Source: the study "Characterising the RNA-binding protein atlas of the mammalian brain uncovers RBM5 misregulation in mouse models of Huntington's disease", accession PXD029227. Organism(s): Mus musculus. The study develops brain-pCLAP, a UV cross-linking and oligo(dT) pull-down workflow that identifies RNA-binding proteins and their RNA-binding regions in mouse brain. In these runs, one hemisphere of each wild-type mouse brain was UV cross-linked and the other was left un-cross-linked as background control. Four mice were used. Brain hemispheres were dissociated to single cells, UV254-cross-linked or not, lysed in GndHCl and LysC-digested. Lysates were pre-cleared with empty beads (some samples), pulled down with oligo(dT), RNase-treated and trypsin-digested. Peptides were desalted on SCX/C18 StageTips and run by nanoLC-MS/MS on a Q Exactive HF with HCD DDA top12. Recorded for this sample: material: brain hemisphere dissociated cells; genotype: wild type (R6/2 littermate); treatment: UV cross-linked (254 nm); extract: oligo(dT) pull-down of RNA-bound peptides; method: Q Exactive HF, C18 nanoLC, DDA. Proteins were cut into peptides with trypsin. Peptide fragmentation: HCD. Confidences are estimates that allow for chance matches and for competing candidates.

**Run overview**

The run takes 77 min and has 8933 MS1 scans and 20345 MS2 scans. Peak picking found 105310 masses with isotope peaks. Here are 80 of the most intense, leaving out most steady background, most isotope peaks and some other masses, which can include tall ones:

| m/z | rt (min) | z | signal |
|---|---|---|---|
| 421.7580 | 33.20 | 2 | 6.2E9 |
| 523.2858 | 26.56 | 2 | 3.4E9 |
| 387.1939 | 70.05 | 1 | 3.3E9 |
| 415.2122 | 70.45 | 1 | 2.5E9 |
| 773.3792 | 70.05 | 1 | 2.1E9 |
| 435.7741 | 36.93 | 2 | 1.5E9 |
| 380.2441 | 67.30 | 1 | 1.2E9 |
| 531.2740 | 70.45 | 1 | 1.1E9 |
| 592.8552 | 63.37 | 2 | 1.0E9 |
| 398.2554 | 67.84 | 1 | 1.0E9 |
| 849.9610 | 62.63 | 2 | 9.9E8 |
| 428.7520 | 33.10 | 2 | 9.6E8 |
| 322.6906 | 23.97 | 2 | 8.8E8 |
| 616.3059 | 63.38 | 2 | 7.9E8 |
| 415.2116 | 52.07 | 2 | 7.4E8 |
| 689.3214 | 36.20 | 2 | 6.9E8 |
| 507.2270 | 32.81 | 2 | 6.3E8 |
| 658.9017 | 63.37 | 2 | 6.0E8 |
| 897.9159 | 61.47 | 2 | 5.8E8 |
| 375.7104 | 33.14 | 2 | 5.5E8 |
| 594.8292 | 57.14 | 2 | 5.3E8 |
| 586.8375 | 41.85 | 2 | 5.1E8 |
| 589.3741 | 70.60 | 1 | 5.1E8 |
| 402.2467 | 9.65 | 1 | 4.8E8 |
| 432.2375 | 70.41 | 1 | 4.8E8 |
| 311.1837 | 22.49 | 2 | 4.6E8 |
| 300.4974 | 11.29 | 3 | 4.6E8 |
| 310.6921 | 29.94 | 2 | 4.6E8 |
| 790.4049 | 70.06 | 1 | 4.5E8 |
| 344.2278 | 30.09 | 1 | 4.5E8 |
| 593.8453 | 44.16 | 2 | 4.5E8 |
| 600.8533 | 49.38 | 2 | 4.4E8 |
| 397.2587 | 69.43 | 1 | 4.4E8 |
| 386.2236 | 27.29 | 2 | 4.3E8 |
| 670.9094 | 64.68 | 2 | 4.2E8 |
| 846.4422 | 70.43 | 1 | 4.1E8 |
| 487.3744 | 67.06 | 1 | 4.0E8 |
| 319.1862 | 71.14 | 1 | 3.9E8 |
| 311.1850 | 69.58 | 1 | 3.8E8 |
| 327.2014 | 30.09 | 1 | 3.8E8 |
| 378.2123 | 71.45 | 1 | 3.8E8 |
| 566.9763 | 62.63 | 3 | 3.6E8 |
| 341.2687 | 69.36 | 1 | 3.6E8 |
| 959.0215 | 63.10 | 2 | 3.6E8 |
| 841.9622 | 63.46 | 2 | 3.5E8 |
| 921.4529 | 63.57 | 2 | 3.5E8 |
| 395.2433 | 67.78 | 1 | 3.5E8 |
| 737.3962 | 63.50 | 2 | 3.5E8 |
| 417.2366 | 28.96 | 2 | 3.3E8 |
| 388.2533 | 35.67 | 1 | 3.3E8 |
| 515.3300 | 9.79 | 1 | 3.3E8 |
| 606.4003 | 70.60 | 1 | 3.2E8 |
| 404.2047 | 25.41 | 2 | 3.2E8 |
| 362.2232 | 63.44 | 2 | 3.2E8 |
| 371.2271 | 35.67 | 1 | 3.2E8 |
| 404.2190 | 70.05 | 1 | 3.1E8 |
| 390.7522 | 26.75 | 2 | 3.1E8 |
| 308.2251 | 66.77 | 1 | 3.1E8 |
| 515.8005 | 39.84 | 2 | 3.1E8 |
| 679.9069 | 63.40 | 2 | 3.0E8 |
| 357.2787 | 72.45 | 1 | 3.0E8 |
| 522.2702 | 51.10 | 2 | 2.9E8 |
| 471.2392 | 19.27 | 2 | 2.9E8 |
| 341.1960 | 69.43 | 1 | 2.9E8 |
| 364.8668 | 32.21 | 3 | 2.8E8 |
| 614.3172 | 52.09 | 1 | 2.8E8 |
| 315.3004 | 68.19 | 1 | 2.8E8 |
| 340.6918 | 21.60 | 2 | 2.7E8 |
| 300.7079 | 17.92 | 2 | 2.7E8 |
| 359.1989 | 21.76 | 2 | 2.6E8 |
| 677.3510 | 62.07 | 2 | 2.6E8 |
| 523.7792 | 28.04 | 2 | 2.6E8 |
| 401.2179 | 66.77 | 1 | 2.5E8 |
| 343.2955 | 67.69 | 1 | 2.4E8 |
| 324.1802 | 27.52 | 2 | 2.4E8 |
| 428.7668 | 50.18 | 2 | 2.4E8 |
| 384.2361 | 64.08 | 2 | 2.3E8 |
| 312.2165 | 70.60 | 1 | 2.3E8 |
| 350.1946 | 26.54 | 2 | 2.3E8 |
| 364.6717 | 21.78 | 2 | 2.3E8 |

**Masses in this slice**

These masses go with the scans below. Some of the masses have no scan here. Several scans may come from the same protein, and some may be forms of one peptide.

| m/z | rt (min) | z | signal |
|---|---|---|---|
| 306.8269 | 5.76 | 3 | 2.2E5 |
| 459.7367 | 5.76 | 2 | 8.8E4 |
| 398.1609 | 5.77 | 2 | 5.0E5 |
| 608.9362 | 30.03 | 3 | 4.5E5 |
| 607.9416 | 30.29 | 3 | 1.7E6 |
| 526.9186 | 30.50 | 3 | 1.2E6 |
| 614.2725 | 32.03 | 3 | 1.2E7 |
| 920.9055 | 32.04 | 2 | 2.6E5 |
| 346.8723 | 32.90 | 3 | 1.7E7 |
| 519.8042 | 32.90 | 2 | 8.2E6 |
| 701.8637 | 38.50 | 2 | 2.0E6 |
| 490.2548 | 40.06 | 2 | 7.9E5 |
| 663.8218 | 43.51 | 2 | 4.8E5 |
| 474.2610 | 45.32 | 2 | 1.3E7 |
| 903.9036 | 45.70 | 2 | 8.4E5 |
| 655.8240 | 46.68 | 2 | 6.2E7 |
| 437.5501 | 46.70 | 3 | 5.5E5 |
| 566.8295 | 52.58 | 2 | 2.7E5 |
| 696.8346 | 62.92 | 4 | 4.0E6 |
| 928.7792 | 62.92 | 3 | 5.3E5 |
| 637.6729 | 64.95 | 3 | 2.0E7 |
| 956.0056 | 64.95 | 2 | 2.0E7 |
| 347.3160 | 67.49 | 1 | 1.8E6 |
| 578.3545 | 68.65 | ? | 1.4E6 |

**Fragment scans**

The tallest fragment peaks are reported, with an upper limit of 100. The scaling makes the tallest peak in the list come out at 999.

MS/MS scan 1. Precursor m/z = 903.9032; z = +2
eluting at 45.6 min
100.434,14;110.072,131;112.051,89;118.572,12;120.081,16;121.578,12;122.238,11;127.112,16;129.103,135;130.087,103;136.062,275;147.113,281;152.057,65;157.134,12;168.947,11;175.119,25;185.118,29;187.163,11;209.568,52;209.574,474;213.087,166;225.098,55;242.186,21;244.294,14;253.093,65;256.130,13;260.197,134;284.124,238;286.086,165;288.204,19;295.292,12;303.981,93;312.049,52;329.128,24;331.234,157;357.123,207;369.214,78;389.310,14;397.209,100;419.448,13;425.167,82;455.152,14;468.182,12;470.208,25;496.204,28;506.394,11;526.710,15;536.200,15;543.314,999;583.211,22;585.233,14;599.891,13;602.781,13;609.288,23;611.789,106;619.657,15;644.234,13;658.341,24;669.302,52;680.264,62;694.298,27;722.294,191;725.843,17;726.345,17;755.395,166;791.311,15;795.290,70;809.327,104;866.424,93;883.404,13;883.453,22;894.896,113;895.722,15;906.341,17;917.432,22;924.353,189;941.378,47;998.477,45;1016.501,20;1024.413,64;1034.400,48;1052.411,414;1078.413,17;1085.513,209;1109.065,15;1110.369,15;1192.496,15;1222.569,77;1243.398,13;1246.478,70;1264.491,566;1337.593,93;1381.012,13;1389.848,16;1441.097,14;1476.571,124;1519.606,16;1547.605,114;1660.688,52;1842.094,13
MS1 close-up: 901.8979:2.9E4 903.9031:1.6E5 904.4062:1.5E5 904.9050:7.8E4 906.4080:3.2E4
Annotated peaks: 543.314 (y5+); 1264.491 (b12+); 1052.411 (b10+); 147.113 (y1+); 284.124 (int(PDA)); 1085.513 (y10+); 357.123 (b4+); 722.294 (b7+); 924.353 (b9+); 755.395 (y7+); 213.087 (int(PD)); 286.086 (b3+); 331.234 (y3+); 129.103 (y1-H2O+); 260.197 (y2+); 110.072 (imm(H)); 1476.571 (b14+); 1547.605 (b15+); 894.896 (precursor-H2O++); 611.789 (y11++); 809.327 (b8+); 130.087 (y1-NH3+); 397.209 (int(PDAI)); 1337.593 (y12+); 866.424 (y8-NH3+); 425.167 (int(PDPD)); 1222.569 (y11+); 1246.478 (b12-H2O+); 253.093 (int(DH)); 1024.413 (a10+); 225.098 (int(HS)); 669.302 (y12++); 1660.688 (b16+); 1034.400 (b10-H2O+); 998.477 (y9+); 496.204 (int(PDPDA)); 694.298 (a7+); 470.208 (b5+); 329.128 (a4+); 658.341 (y6+); 609.288 (int(PDPDAI)); 883.453 (y8+); 242.186 (y2-H2O+); 726.345 (y13++ M+1); 725.843 (y13++); 906.341 (b9-H2O+); 1519.606 (a15+); 526.710 (b10++); 791.311 (b8-H2O+); 585.233 (b6+); 455.152 (int(DHSD)); 602.781 (y11-H2O++); 468.182 (int(HSDQ))
Hits:
- MN[-17.0265]GALDHSDQPDPDAIK [0.75]

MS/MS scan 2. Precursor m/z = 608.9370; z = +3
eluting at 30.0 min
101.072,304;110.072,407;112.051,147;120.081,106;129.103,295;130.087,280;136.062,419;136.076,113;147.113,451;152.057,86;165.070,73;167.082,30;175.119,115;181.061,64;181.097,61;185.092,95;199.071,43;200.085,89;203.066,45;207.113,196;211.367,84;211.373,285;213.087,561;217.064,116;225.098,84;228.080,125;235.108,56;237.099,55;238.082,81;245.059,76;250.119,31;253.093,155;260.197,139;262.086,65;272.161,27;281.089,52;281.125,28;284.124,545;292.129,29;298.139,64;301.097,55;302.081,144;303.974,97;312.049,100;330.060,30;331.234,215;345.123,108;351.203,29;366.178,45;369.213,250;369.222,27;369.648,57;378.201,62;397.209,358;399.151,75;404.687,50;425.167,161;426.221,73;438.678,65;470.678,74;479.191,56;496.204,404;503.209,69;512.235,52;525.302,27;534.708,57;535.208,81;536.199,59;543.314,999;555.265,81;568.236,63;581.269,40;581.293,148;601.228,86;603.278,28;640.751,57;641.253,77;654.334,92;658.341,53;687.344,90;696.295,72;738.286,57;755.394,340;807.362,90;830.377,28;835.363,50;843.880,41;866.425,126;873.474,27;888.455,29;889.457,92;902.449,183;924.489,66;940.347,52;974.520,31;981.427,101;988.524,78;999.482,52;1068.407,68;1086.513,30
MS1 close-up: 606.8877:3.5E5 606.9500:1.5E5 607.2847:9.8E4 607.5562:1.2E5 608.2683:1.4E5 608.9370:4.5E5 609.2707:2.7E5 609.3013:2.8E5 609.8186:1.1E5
Annotated peaks: 543.314 (y5+); 284.124 (int(PDA)); 147.113 (y1+); 110.072 (imm(H)); 496.204 (int(PDPDA)); 397.209 (int(PDAI)); 755.394 (y7+); 101.072 (imm(Q)); 129.103 (y1-H2O+); 130.087 (y1-NH3+); 331.234 (y3+); 425.167 (int(PDPD)); 260.197 (y2+); 866.425 (y8-NH3+); 399.151 (int(DPDA)); 378.201 (y7++); 658.341 (y6+); 366.178 (int(LDH)); 603.278 (y11-NH3++); 525.302 (y5-H2O+); 272.161 (y5++)
Hits:
- MN[+0.9840]GALDHSDQPDPDAIK [0.85]

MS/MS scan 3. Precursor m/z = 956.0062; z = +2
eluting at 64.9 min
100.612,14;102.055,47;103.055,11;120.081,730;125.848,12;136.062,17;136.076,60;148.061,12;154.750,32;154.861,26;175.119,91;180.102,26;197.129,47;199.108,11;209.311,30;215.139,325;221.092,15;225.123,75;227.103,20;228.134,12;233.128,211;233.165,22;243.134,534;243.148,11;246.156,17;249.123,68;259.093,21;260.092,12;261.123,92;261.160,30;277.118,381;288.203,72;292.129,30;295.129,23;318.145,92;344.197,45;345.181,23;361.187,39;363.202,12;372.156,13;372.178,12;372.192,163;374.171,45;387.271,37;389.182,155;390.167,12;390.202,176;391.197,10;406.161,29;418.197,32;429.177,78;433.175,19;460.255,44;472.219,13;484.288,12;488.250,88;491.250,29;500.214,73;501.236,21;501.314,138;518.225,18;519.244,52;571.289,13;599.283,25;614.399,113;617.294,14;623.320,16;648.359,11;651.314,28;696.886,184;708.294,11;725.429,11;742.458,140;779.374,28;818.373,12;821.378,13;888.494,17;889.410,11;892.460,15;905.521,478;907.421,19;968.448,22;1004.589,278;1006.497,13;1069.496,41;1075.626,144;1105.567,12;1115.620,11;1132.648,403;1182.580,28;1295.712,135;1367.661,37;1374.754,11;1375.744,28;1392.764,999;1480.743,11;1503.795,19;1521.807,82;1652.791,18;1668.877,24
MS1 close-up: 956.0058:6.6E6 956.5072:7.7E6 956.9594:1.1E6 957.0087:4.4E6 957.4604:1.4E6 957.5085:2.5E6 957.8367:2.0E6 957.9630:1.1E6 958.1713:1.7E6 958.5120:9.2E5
Annotated peaks: 1392.764 (y12+); 120.081 (imm(F)); 243.134 (b2+); 905.521 (y7+); 1132.648 (y10+); 277.118 (int(FE)); 215.139 (a2+); 1004.589 (y8+); 233.128 (int(PY-CO)); 696.886 (y12++); 390.202 (b3+); 372.192 (b3-H2O+); 389.182 (int(PYGA)); 1075.626 (y9+); 742.458 (y6+); 501.314 (y4+); 1295.712 (y11+); 614.399 (y5+); 261.123 (int(PY)); 318.145 (int(PYG)); 175.119 (y1+); 488.250 (int(PYGAV)); 1521.807 (y13+); 225.123 (b2-H2O+); 288.203 (y2+); 249.123 (int(FE-CO)); 136.076 (imm(Y)); 519.244 (b4+); 102.055 (a1+); 374.171 (int(FEP)); 387.271 (y3+); 261.160 (int(LF)); 292.129 (int(YQ)); 491.250 (a4+); 651.314 (int(PYGAVY)); 1375.744 (y12-NH3+); 1668.877 (y14+); 233.165 (int(LF-CO)); 501.236 (b4-H2O+); 227.103 (int(EP)); 1503.795 (y13-H2O+); 907.421 (b8+); 888.494 (y7-NH3+); 221.092 (int(YG)); 372.156 (int(EPY-H2O)); 1006.497 (b9+); 484.288 (y4-NH3+); 390.167 (int(EPY)); 228.134 (int(IN)); 818.373 (b7-H2O+); 725.429 (y6-NH3+); 889.410 (b8-H2O+); 648.359 (y11++); 199.108 (int(EP-CO)); 1115.620 (y10-NH3+); 391.197 (int(VYQ))
Hits:
- ELFEPYGAVYQINVLR [0.99]

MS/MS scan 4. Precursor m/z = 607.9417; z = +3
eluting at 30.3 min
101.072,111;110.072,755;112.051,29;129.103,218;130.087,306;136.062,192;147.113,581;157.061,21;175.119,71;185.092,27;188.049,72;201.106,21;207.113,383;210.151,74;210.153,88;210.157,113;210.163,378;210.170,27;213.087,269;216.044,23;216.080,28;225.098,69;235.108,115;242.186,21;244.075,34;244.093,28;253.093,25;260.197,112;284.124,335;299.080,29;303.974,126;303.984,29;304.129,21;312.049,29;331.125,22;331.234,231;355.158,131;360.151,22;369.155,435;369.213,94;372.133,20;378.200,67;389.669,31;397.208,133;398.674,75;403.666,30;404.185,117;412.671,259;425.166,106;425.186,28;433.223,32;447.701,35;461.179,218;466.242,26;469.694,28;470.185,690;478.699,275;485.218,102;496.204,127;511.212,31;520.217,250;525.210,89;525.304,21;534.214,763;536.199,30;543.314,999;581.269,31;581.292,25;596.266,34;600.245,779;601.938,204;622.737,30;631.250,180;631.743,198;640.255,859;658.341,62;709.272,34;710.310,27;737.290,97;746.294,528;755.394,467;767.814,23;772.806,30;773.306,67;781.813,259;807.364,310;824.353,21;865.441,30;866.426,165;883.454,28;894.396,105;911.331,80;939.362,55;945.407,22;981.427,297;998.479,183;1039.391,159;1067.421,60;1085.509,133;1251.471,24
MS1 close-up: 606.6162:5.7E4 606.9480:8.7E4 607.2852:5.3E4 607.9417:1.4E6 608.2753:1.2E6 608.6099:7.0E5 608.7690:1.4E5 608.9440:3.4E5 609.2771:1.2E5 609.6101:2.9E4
Relative to scan 2, the neutral mass is about 2.99 Da lighter. Recurring here: that scan's y1+, y2+, y3+, y5+, y6+, y7+ and y7++.
Annotated peaks: 543.314 (y5+); 640.255 (b12++); 600.245 (b6+); 534.214 (b10++); 110.072 (imm(H)); 470.185 (b9++); 147.113 (y1+); 746.294 (b14++); 755.394 (y7+); 369.155 (b7++); 284.124 (int(PDA)); 130.087 (y1-NH3+); 213.087 (int(PD)); 412.671 (b8++); 781.813 (b15++); 331.234 (y3+); 129.103 (y1-H2O+); 461.179 (b9-H2O++); 601.938 (precursor-H2O+++); 631.743 (b12-NH3++); 998.479 (y9+); 631.250 (b12-H2O++); 866.426 (y8-NH3+); 1085.509 (y10+); 397.208 (int(PDAI)); 496.204 (int(PDPDA)); 260.197 (y2+); 101.072 (imm(Q)); 425.166 (int(PDPD)); 485.218 (b5-H2O+); 525.210 (b10-H2O++); 225.098 (int(HS)); 378.200 (y7++); 773.306 (b15-NH3++); 658.341 (y6+); 1067.421 (b10+); 939.362 (b9+); 244.075 (b2-H2O+); 433.223 (y8-H2O++); 403.666 (b8-H2O++); 772.806 (b15-H2O++); 865.441 (y8-H2O+); 883.454 (y8+); 244.093 (int(DQ)); 185.092 (int(PD-CO)); 360.151 (b7-H2O++); 331.125 (int(SDQ)); 525.304 (y5-H2O+); 242.186 (y2-H2O+); 372.133 (b4-H2O+)
Hits:
- M[+15.9949]NGALD[-18.0106]HSDQPDPDAIK [0.55]

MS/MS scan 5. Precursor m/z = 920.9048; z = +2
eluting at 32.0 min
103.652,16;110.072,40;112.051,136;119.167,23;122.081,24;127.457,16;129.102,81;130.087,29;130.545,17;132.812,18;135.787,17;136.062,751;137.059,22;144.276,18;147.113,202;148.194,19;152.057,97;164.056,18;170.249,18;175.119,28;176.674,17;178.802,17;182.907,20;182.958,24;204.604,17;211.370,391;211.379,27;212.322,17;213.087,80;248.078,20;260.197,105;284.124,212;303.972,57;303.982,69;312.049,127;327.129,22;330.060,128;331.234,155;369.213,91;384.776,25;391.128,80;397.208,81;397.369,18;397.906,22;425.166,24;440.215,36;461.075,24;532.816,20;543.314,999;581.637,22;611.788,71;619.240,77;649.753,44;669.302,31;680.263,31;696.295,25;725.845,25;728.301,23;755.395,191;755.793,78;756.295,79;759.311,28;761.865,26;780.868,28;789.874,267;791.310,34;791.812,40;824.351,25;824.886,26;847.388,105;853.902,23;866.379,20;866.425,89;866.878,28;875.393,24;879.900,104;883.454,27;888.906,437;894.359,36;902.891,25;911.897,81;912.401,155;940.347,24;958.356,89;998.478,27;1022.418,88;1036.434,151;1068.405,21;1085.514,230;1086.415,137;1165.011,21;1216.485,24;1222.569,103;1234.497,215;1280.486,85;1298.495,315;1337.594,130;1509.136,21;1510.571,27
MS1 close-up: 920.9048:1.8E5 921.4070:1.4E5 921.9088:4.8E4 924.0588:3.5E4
Compared with scan 2, the neutral mass is about 16.01 Da heavier. The peaks in common include scan 2's y1+, y2+, y3+, y5+ and y7+.
Annotated peaks: 543.314 (y5+); 888.906 (precursor-CH4SO++); 1298.495 (b12+); 789.874 (y15++); 1085.514 (y10+); 1234.497 (b12-CH4SO+); 284.124 (int(PDA)); 147.113 (y1+); 755.395 (y7+); 331.234 (y3+); 912.401 (precursor-H2O++ M+1); 1086.415 (b10+); 1337.594 (y12+); 847.388 (y16++); 260.197 (y2+); 1222.569 (y11+); 866.425 (y8-NH3+); 958.356 (b9+); 1022.418 (b10-CH4SO+); 1280.486 (b12-H2O+); 911.897 (precursor-H2O++); 397.208 (int(PDAI)); 129.102 (y1-H2O+); 213.087 (int(PD)); 391.128 (b4+); 756.295 (b7+); 755.793 (b14++); 619.240 (b6+); 611.788 (y11++); 649.753 (b12++); 110.072 (imm(H)); 791.812 (b15++ M+1); 894.359 (b9-CH4SO+); 440.215 (b5-CH4SO+); 791.310 (b15++); 669.302 (y12++); 130.087 (y1-NH3+); 780.868 (y15-H2O++); 883.454 (y8+); 998.478 (y9+); 1510.571 (b14+); 725.845 (y13++); 940.347 (b9-H2O+); 425.166 (int(PDPD)); 728.301 (a7+); 327.129 (b4-CH4SO+); 1068.405 (b10-H2O+)
Hits:
- M[+15.9949]N[+0.9840]GALDHSDQPDPDAIK [0.99]

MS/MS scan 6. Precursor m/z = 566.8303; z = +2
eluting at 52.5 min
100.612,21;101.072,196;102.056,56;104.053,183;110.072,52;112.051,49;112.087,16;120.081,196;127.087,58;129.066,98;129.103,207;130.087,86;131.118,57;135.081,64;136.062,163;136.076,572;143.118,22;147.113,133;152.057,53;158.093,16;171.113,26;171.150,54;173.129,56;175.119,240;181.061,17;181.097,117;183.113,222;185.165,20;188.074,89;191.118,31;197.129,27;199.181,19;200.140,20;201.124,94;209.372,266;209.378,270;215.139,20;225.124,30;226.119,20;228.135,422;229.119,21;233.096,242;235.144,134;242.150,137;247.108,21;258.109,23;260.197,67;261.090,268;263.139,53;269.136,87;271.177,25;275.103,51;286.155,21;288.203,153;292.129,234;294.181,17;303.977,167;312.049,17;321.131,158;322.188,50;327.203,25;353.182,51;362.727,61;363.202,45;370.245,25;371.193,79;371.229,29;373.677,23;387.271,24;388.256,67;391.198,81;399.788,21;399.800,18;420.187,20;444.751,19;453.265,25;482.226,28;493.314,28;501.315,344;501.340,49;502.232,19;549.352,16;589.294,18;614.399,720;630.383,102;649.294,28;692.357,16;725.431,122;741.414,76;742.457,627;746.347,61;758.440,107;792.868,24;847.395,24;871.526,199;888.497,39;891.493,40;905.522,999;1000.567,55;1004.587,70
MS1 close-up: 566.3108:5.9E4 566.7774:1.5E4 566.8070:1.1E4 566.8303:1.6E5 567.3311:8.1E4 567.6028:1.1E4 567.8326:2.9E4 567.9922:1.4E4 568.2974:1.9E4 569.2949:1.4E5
Relative to scan 3, the neutral mass is about 778.35 Da lighter. The peaks in common include that scan's y1+, y2+, y3+, y4+, y5+, y6+, y7+ and y8+. Shifted by that mass: scan 3's b8+ to 129.066 (b2+ here).
Annotated peaks: 905.522 (y7+); 614.399 (y5+); 742.457 (y6+); 136.076 (imm(Y)); 228.135 (b3+); 501.315 (y4+); 175.119 (y1+); 292.129 (int(YQ)); 101.072 (a2+); 288.203 (y2+); 242.150 (int(QI)); 235.144 (int(VY-CO)); 725.431 (y6-NH3+); 129.066 (b2+); 391.198 (b4+); 1004.587 (y8+); 263.139 (int(VY)); 363.202 (a4+); 888.497 (y7-NH3+); 171.113 (int(AV)); 453.265 (y7++); 327.203 (int(INV)); 370.245 (y3-NH3+); 271.177 (y2-NH3+); 387.271 (y3+); 143.118 (int(AV-CO)); 200.140 (a3+); 502.232 (b5-NH3+); 444.751 (y7-NH3++); 112.087 (imm(R-NH3)); 158.093 (y1-NH3+)
Hits:
- GAVYQINVLR [0.99]

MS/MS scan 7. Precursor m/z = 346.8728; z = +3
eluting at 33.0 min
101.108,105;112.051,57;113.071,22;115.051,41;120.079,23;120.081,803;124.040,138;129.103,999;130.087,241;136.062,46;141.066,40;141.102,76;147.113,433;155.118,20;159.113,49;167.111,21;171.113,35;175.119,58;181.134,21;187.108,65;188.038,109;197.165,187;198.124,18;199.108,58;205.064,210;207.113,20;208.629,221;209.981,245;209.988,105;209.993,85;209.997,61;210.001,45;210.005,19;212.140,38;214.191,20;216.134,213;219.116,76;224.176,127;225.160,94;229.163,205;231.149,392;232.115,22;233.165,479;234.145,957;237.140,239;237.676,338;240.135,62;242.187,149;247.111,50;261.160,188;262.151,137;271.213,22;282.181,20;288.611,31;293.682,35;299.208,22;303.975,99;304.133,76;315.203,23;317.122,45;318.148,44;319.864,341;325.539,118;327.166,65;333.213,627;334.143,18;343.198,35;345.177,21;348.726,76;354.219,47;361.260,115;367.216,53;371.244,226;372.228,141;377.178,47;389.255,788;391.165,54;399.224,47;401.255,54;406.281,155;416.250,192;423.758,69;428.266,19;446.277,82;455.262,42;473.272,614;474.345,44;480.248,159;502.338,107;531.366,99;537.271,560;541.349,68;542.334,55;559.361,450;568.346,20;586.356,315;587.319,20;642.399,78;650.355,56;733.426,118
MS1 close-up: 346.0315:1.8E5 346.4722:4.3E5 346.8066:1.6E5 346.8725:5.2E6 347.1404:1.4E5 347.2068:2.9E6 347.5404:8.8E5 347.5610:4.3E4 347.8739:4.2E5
Annotated peaks: 129.103 (y1-H2O+); 234.145 (y2+); 120.081 (imm(F)); 389.255 (b3+); 333.213 (y3+); 473.272 (y5-CH4SO+); 537.271 (y5+); 233.165 (int(LF-CO)); 559.361 (b5+); 147.113 (y1+); 586.356 (y6-CH4SO+); 130.087 (y1-NH3+); 371.244 (b3-H2O+); 216.134 (y2-H2O+); 205.064 (int(GM[+15.9949])); 416.250 (y4-CH4SO+); 261.160 (int(LF)); 480.248 (y4+); 242.187 (b2+); 372.228 (b3-NH3+); 224.176 (b2-H2O+); 733.426 (y7-CH4SO+); 325.539 (precursor-CH4SO+++); 361.260 (a3+); 502.338 (b4+); 101.108 (a1+); 531.366 (a5+); 225.160 (b2-NH3+); 642.399 (b6-CH4SO+); 219.116 (int(M[+15.9949]V-CO)); 304.133 (int(GM[+15.9949]V)); 541.349 (b5-H2O+); 187.108 (int(VS)); 650.355 (y6+); 542.334 (b5-NH3+); 391.165 (int(GM[+15.9949]VS)); 247.111 (int(M[+15.9949]V)); 159.113 (int(VS-CO)); 474.345 (a4+); 318.148 (int(IGM[+15.9949])); 171.113 (int(IG)); 315.203 (y3-H2O+); 232.115 (y4-NH3++); 167.111 (y3++); 214.191 (a2+); 334.143 (int(M[+15.9949]VS))
Hits:
- KLFIGM[+15.9949]VSK [0.99]

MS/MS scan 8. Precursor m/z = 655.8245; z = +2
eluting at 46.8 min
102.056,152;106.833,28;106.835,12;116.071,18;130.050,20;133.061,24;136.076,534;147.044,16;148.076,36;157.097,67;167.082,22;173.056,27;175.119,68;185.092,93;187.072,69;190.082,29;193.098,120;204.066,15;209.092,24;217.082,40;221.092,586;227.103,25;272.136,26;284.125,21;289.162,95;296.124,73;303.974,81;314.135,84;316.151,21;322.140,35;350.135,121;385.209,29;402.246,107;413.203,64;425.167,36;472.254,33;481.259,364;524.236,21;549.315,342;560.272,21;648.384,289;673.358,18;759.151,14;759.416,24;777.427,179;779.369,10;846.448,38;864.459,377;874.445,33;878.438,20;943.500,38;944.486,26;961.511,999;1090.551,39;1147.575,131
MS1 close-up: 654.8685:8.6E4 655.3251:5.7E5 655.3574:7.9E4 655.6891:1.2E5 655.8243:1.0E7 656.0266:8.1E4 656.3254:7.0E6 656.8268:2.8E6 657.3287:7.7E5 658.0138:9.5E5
Annotated peaks: 961.511 (y8+); 221.092 (b2+); 136.076 (imm(Y)); 864.459 (y7+); 481.259 (y8++); 549.315 (y4+); 648.384 (y5+); 777.427 (y6+); 102.056 (imm(E)); 1147.575 (y10+); 350.135 (b3+); 193.098 (a2+); 402.246 (y3+); 289.162 (y2+); 185.092 (int(PS)); 314.135 (int(EPS)); 296.124 (int(EPS-H2O)); 187.072 (int(GE)); 175.119 (y1+); 157.097 (int(PS-CO)); 413.203 (int(PSEV)); 217.082 (int(SE)); 1090.551 (y9+); 943.500 (y8-H2O+); 846.448 (y7-H2O+); 322.140 (a3+); 472.254 (y8-H2O++); 944.486 (y8-NH3+); 272.136 (y2-NH3+); 227.103 (int(EP)); 209.092 (int(EP-H2O)); 759.416 (y6-H2O+); 167.082 (int(PS-H2O)); 284.125 (int(GEP)); 560.272 (int(PSEVF)); 316.151 (int(SEV)); 673.358 (int(PSEVFI))
Hits:
- YGEPSEVFINR [0.99]

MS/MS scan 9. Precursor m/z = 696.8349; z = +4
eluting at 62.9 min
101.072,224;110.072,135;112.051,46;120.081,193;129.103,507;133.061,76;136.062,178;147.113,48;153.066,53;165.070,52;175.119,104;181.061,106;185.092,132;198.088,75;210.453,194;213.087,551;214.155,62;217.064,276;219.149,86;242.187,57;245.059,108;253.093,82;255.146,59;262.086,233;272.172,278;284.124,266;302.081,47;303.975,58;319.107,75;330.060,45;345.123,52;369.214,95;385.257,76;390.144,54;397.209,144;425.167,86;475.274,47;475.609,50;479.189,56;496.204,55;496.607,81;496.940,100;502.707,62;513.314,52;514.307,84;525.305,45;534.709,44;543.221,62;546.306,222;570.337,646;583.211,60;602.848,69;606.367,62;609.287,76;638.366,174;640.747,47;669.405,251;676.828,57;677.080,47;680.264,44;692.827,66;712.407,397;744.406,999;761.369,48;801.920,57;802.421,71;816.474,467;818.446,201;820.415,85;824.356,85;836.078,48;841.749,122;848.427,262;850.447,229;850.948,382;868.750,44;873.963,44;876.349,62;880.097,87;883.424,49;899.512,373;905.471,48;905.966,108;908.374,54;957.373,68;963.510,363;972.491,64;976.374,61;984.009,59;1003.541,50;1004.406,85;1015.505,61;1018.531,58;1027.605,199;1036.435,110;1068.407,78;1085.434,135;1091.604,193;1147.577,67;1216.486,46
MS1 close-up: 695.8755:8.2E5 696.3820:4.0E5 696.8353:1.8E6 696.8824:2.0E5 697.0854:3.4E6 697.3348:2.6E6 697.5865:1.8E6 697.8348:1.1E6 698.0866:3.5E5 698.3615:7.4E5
Annotated peaks: 744.406 (y13++); 570.337 (y5+); 213.087 (int(PD)); 816.474 (y7+); 712.407 (y13-CH4SO++); 850.948 (y15++ M+1); 899.512 (y8-CH4SO+); 963.510 (y8+); 272.172 (y2+); 284.124 (int(PDA)); 669.405 (y6+); 262.086 (b2+); 850.447 (y15++); 101.072 (imm(Q)); 546.306 (y9++); 818.446 (y15-CH4SO++); 1027.605 (y9-CH4SO+); 1091.604 (y9+); 120.081 (imm(F)); 638.366 (y11++); 397.209 (int(PDAI)); 1085.434 (b10+); 110.072 (imm(H)); 185.092 (int(PD-CO)); 841.749 (y23+++); 245.059 (b2-NH3+); 905.966 (y16-NH3++); 175.119 (y1+); 496.940 (y13+++ M+1); 425.167 (int(PDPD)); 514.307 (y9-CH4SO++); 253.093 (int(DH)); 496.607 (y13+++); 1068.407 (b10-NH3+); 385.257 (y3+); 609.287 (int(PDPDAI)); 198.088 (b2-CH4SO+); 319.107 (b3+); 802.421 (y14++ M+1); 602.848 (y10++); 957.373 (b9+); 606.367 (y11-CH4SO++); 543.221 (b10++); 1015.505 (y18++); 255.146 (y2-NH3+); 242.187 (int(IK)); 801.920 (y14++); 479.189 (b9++); 496.204 (int(PDPDA)); 390.144 (b4+); 513.314 (y4+); 761.369 (y20+++); 905.471 (y16-H2O++); 302.081 (b3-NH3+); 640.747 (b12-NH3++); 525.305 (int(PDAIK)); 534.709 (b10-NH3++)
Hits:
- M[+15.9949]NGALDHSDQPDPDAIKM[+15.9949]FVGQIPR [0.99]

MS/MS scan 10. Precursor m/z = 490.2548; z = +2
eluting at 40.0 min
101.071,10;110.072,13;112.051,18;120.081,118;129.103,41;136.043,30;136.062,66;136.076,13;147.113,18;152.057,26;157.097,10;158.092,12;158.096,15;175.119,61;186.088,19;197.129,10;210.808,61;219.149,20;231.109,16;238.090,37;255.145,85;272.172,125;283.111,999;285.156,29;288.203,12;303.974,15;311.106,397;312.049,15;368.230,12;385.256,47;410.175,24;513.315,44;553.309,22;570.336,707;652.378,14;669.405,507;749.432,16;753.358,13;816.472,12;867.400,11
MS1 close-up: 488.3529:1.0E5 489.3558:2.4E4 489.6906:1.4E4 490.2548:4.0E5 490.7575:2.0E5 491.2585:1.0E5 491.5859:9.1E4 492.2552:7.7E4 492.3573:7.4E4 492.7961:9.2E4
Relative to scan 9, the neutral mass is about 1804.82 Da lighter. Recurring here: that scan's y1+, y2+, y3+, y4+, y5+, y6+ and y7+.
Annotated peaks: 283.111 (a2+); 570.336 (y5+); 669.405 (y6+); 311.106 (b2+); 272.172 (y2+); 120.081 (imm(F)); 255.145 (y2-NH3+); 175.119 (y1+); 385.256 (y3+); 513.315 (y4+); 129.103 (int(VG-CO)); 136.043 (a1+); 285.156 (int(VGQ)); 410.175 (b3+); 553.309 (y5-NH3+); 186.088 (int(GQ)); 652.378 (y6-NH3+); 158.092 (y1-NH3+); 816.472 (y7+); 368.230 (y3-NH3+); 101.071 (imm(Q)); 157.097 (int(VG))
Hits:
- M[+31.9898]FVGQIPR [0.90]

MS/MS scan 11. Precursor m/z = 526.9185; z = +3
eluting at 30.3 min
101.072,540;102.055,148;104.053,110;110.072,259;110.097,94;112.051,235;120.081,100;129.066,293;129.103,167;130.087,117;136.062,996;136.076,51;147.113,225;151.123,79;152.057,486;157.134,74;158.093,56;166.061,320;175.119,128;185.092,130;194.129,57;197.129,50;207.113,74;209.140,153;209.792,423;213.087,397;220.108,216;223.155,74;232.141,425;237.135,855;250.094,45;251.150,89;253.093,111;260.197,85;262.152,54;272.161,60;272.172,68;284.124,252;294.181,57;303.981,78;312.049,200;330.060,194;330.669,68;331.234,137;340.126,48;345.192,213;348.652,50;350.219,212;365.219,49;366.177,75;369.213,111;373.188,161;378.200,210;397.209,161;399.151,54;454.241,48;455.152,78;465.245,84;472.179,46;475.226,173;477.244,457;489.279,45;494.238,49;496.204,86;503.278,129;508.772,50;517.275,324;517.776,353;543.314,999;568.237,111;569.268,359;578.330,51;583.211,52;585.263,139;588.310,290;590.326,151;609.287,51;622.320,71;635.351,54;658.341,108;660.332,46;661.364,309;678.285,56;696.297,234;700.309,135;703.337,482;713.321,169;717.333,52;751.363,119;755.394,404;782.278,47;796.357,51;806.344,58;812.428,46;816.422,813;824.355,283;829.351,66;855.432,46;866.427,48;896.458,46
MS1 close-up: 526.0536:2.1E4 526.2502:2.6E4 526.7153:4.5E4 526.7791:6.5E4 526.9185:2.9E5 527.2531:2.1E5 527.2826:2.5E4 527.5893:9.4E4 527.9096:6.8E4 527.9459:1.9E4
Compared with scan 2, the neutral mass is about 246.06 Da lighter. Recurring here: that scan's y1+, y2+, y3+, y5+, y5++, y6+, y7+ and y7++.
Annotated peaks: 543.314 (y5+); 101.072 (a2+); 755.394 (y7+); 129.066 (b2+); 824.355 (b8+); 110.072 (imm(H)); 284.124 (int(PDA)); 696.297 (b7+); 147.113 (y1+); 378.200 (y7++); 129.103 (y1-H2O+); 397.209 (int(PDAI)); 331.234 (y3+); 130.087 (y1-NH3+); 658.341 (y6+); 496.204 (int(PDPDA)); 260.197 (y2+); 455.152 (int(DHSD)); 366.177 (int(LDH)); 272.161 (y5++); 806.344 (b8-H2O+); 678.285 (b7-H2O+); 399.151 (int(DPDA)); 717.333 (y13-NH3++); 796.357 (a8+); 609.287 (int(PDPDAI)); 348.652 (b7++); 494.238 (b5+); 866.427 (y8-NH3+); 340.126 (int(DHS))
Hits:
- GALDHSDQPDPDAIK [0.99]

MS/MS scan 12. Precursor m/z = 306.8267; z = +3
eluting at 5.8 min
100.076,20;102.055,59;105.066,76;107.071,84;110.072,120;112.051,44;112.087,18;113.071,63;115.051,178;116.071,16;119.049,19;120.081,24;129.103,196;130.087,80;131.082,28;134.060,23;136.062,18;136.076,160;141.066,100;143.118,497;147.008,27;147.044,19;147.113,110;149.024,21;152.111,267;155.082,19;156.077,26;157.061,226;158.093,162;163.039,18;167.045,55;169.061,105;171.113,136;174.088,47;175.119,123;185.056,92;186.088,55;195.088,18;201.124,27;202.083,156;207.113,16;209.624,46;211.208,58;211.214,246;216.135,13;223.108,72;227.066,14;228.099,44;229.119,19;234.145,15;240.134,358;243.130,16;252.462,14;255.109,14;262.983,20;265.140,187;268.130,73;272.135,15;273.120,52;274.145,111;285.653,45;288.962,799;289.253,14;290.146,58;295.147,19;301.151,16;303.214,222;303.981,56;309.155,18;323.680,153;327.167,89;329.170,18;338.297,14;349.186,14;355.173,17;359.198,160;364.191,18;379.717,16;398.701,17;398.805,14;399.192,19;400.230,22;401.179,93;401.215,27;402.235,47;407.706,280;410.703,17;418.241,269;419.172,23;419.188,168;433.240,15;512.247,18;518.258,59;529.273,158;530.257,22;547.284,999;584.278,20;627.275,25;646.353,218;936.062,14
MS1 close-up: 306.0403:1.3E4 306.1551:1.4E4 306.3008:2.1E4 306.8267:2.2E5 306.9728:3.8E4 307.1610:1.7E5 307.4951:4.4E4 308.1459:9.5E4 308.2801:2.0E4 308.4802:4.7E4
Annotated peaks: 547.284 (y4+); 143.118 (int(AV-CO)); 407.706 (y7-NH3++); 418.241 (y3+); 152.111 (y2++); 303.214 (y2+); 646.353 (y5+); 129.103 (y1-H2O+); 265.140 (y4-H2O++); 158.093 (int(NA-CO)); 359.198 (y6++); 529.273 (y4-H2O+); 202.083 (b2+); 323.680 (y5++); 171.113 (int(AV)); 274.145 (y4++); 147.113 (y1+); 401.179 (int(EDR)); 185.056 (b2-NH3+); 130.087 (y1-NH3+); 102.055 (imm(E)); 186.088 (int(NA)); 273.120 (b3+); 174.088 (a2+); 209.624 (y3++); 401.215 (y3-NH3+); 201.124 (int(VE-CO)); 530.257 (y4-NH3+); 400.230 (y3-H2O+); 229.119 (int(VE)); 112.087 (imm(R-NH3)); 301.151 (precursor-NH3+++); 272.135 (int(DR)); 255.109 (b3-H2O+)
Hits:
- SNAVEDRK [0.99]

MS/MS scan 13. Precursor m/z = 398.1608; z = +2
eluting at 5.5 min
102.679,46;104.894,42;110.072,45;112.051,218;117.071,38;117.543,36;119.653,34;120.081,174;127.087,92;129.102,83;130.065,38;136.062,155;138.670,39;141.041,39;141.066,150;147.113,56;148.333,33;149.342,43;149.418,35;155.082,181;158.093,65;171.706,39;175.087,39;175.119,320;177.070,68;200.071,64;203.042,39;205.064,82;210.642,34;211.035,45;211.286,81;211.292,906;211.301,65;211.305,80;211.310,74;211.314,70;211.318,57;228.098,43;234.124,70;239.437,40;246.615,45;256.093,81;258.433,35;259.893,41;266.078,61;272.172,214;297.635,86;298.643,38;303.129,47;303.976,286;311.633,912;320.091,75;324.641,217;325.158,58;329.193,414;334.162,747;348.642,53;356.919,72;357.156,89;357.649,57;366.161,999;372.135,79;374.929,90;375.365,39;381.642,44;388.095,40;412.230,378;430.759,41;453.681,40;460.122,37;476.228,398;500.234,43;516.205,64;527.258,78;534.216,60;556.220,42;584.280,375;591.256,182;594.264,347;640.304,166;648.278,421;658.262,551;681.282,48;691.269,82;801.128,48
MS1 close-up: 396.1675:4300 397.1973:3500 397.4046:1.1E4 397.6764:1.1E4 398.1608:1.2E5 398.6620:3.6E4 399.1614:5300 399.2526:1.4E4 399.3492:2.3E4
Annotated peaks: 366.161 (precursor-CH4SO++); 648.278 (y6+); 329.193 (y3+); 476.228 (y4+); 412.230 (y4-CH4SO+); 584.280 (y6-CH4SO+); 175.119 (y1+); 324.641 (y6++); 272.172 (y2+); 591.256 (y5+); 141.066 (b2-CH4SO+); 205.064 (b2+); 256.093 (b3-CH4SO+); 527.258 (y5-CH4SO+); 320.091 (b3+); 177.070 (a2+); 158.093 (y1-NH3+)
Hits:
- M[+15.9949]GDM[+15.9949]GPR [0.99]

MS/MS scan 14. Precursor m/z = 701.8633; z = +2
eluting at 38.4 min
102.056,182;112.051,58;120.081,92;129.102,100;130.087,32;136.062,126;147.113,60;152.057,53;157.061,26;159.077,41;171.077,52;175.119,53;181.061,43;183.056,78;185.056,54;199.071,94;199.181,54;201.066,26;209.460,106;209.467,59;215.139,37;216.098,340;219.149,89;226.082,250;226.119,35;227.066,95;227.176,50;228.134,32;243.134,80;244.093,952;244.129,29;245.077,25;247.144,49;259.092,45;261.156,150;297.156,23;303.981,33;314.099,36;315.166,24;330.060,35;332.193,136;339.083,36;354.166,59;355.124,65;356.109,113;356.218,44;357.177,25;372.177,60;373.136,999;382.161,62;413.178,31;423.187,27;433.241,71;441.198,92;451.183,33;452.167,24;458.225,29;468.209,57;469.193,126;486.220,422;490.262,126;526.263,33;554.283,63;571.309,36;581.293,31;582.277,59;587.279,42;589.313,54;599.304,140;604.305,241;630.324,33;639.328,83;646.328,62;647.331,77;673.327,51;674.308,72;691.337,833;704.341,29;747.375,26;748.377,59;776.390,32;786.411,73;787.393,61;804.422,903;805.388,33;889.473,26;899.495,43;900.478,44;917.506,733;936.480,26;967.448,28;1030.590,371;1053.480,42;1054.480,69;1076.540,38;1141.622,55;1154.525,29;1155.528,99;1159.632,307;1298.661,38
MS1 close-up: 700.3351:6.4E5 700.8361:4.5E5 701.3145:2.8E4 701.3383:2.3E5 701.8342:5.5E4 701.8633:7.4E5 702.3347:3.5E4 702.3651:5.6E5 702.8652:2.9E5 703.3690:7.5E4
Annotated peaks: 373.136 (b3+); 244.093 (b2+); 804.422 (y8+); 691.337 (y7+); 917.506 (y9+); 486.220 (b4+); 1030.590 (y10+); 216.098 (a2+); 1159.632 (y11+); 226.082 (b2-H2O+); 604.305 (y6+); 102.056 (imm(E)); 261.156 (y2+); 599.304 (b5+); 332.193 (y3+); 469.193 (b4-NH3+); 490.262 (y5+); 356.109 (b3-NH3+); 129.102 (y1-H2O+); 227.066 (b2-NH3+); 243.134 (int(EL)); 786.411 (y8-H2O+); 674.308 (y7-NH3+); 433.241 (y4+); 355.124 (b3-H2O+); 787.393 (y8-NH3+); 372.177 (int(EEL)); 147.113 (y1+); 582.277 (b5-NH3+); 354.166 (int(EEL-H2O)); 468.209 (b4-H2O+); 1141.622 (y11-H2O+); 199.181 (int(LL-CO)); 673.327 (y7-H2O+); 227.176 (int(LL)); 259.092 (int(EE)); 356.218 (int(ELL)); 900.478 (y9-NH3+); 899.495 (y9-H2O+); 587.279 (y6-NH3+); 159.077 (int(GT)); 215.139 (int(EL-CO)); 571.309 (y11-H2O++); 130.087 (y1-NH3+); 581.293 (b5-H2O+); 244.129 (y2-NH3+); 458.225 (a4+); 315.166 (y3-NH3+)
Hits:
- NEELLLSNGTANK [0.99]

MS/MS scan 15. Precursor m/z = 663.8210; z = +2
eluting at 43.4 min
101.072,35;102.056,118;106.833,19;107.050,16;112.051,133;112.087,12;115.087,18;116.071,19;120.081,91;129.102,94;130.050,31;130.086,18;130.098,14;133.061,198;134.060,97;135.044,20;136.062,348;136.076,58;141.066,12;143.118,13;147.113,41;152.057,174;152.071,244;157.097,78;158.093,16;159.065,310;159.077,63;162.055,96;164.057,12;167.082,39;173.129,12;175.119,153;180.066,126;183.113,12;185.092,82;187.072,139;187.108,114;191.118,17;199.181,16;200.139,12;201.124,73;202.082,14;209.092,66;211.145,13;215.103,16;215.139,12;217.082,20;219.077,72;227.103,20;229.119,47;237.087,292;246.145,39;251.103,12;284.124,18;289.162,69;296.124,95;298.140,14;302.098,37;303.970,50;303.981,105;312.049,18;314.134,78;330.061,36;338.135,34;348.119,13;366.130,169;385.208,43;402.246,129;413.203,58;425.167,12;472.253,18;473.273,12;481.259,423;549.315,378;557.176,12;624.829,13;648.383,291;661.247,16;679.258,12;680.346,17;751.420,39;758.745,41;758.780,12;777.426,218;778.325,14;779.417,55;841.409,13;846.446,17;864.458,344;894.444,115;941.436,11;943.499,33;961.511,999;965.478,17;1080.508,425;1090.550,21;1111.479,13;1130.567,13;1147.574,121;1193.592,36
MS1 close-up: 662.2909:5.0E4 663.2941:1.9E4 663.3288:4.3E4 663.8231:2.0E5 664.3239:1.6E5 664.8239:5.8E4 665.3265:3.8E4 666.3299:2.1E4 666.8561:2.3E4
Annotated peaks: none made
Hits: unidentified

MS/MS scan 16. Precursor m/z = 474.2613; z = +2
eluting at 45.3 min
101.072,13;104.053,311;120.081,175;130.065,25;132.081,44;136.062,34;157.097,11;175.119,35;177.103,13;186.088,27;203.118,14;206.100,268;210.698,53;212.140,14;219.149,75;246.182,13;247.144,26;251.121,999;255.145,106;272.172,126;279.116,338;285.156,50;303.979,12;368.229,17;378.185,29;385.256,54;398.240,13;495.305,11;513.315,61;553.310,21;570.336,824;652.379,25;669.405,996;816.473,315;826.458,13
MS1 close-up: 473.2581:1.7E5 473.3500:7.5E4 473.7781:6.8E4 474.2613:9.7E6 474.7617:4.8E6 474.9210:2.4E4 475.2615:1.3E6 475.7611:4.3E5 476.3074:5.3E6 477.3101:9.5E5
Against scan 10, this peptide measures about 31.99 Da lighter. Recurring here: that scan's y1+, y2+, y3+, y4+, y5+, y6+ and y7+. Moved by the same mass: that scan's b2+ to 279.116, b3+ to 378.185.
Annotated peaks: 251.121 (a2+); 669.405 (y6+); 570.336 (y5+); 279.116 (b2+); 816.473 (y7+); 104.053 (imm(M)); 120.081 (imm(F)); 272.172 (y2+); 255.145 (y2-NH3+); 219.149 (int(FV-CO)); 513.315 (y4+); 385.256 (y3+); 285.156 (int(VGQ)); 175.119 (y1+); 378.185 (b3+); 186.088 (int(GQ)); 247.144 (int(FV)); 652.379 (y6-NH3+); 553.310 (y5-NH3+); 368.229 (y3-NH3+); 398.240 (int(VGQI)); 101.072 (imm(Q)); 157.097 (int(VG)); 495.305 (y4-H2O+)
Hits:
- MFVGQIPR [0.99]

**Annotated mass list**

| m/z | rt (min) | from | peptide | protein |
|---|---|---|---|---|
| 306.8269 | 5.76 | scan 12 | SNAVEDRK | Celf2 |
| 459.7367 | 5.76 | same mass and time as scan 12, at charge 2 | SNAVEDRK | Celf2 |
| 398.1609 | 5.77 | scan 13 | M[+15.9949]GDM[+15.9949]GPR | Pspc1 |
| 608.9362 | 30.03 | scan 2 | MN[+0.9840]GALDHSDQPDPDAIK | Celf2 |
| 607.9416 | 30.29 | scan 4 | M[+15.9949]NGALD[-18.0106]HSDQPDPDAIK (uncertain) | Celf2, if the peptide is right |
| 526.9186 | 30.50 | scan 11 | GALDHSDQPDPDAIK | Celf2 |
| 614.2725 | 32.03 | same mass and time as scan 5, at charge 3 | M[+15.9949]N[+0.9840]GALDHSDQPDPDAIK | Celf2 |
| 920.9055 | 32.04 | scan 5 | M[+15.9949]N[+0.9840]GALDHSDQPDPDAIK | Celf2 |
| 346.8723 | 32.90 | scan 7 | KLFIGM[+15.9949]VSK | Celf2 |
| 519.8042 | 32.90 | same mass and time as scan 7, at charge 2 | KLFIGM[+15.9949]VSK | Celf2 |
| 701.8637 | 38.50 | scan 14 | NEELLLSNGTANK | Celf2 |
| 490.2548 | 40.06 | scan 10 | M[+31.9898]FVGQIPR | Celf2 |
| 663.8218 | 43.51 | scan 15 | not assigned | - |
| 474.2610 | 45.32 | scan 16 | MFVGQIPR | Celf2 |
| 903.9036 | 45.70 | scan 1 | MN[-17.0265]GALDHSDQPDPDAIK (uncertain) | Celf2, if the peptide is right |
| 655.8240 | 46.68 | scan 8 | YGEPSEVFINR | Pspc1 |
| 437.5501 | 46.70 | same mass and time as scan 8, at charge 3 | YGEPSEVFINR | Pspc1 |
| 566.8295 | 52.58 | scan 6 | GAVYQINVLR | Celf2 |
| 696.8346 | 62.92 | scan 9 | M[+15.9949]NGALDHSDQPDPDAIKM[+15.9949]FVGQIPR | Celf2 |
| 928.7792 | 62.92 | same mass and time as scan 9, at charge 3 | M[+15.9949]NGALDHSDQPDPDAIKM[+15.9949]FVGQIPR | Celf2 |
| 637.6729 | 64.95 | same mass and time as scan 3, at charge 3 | ELFEPYGAVYQINVLR | Celf2 |
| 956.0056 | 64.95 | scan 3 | ELFEPYGAVYQINVLR | Celf2 |
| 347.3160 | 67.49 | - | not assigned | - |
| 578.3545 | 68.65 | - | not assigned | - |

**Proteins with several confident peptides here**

- Scans 2, 3, 5, 6, 7, 9, 10, 11, 12, 14 and 16: 9 peptides of CUGBP Elav-like family member 2 (Celf2, Q9Z0H4). These scans cover residues 12-49, 58-73 and 126-141 of its 508 residues. Scans 1 and 4 may belong here too.
- Scans 8 and 13: 2 peptides of Paraspeckle component 1 (Pspc1, Q8R326). These scans cover residues 104-114 and 393-399 of its 523 residues.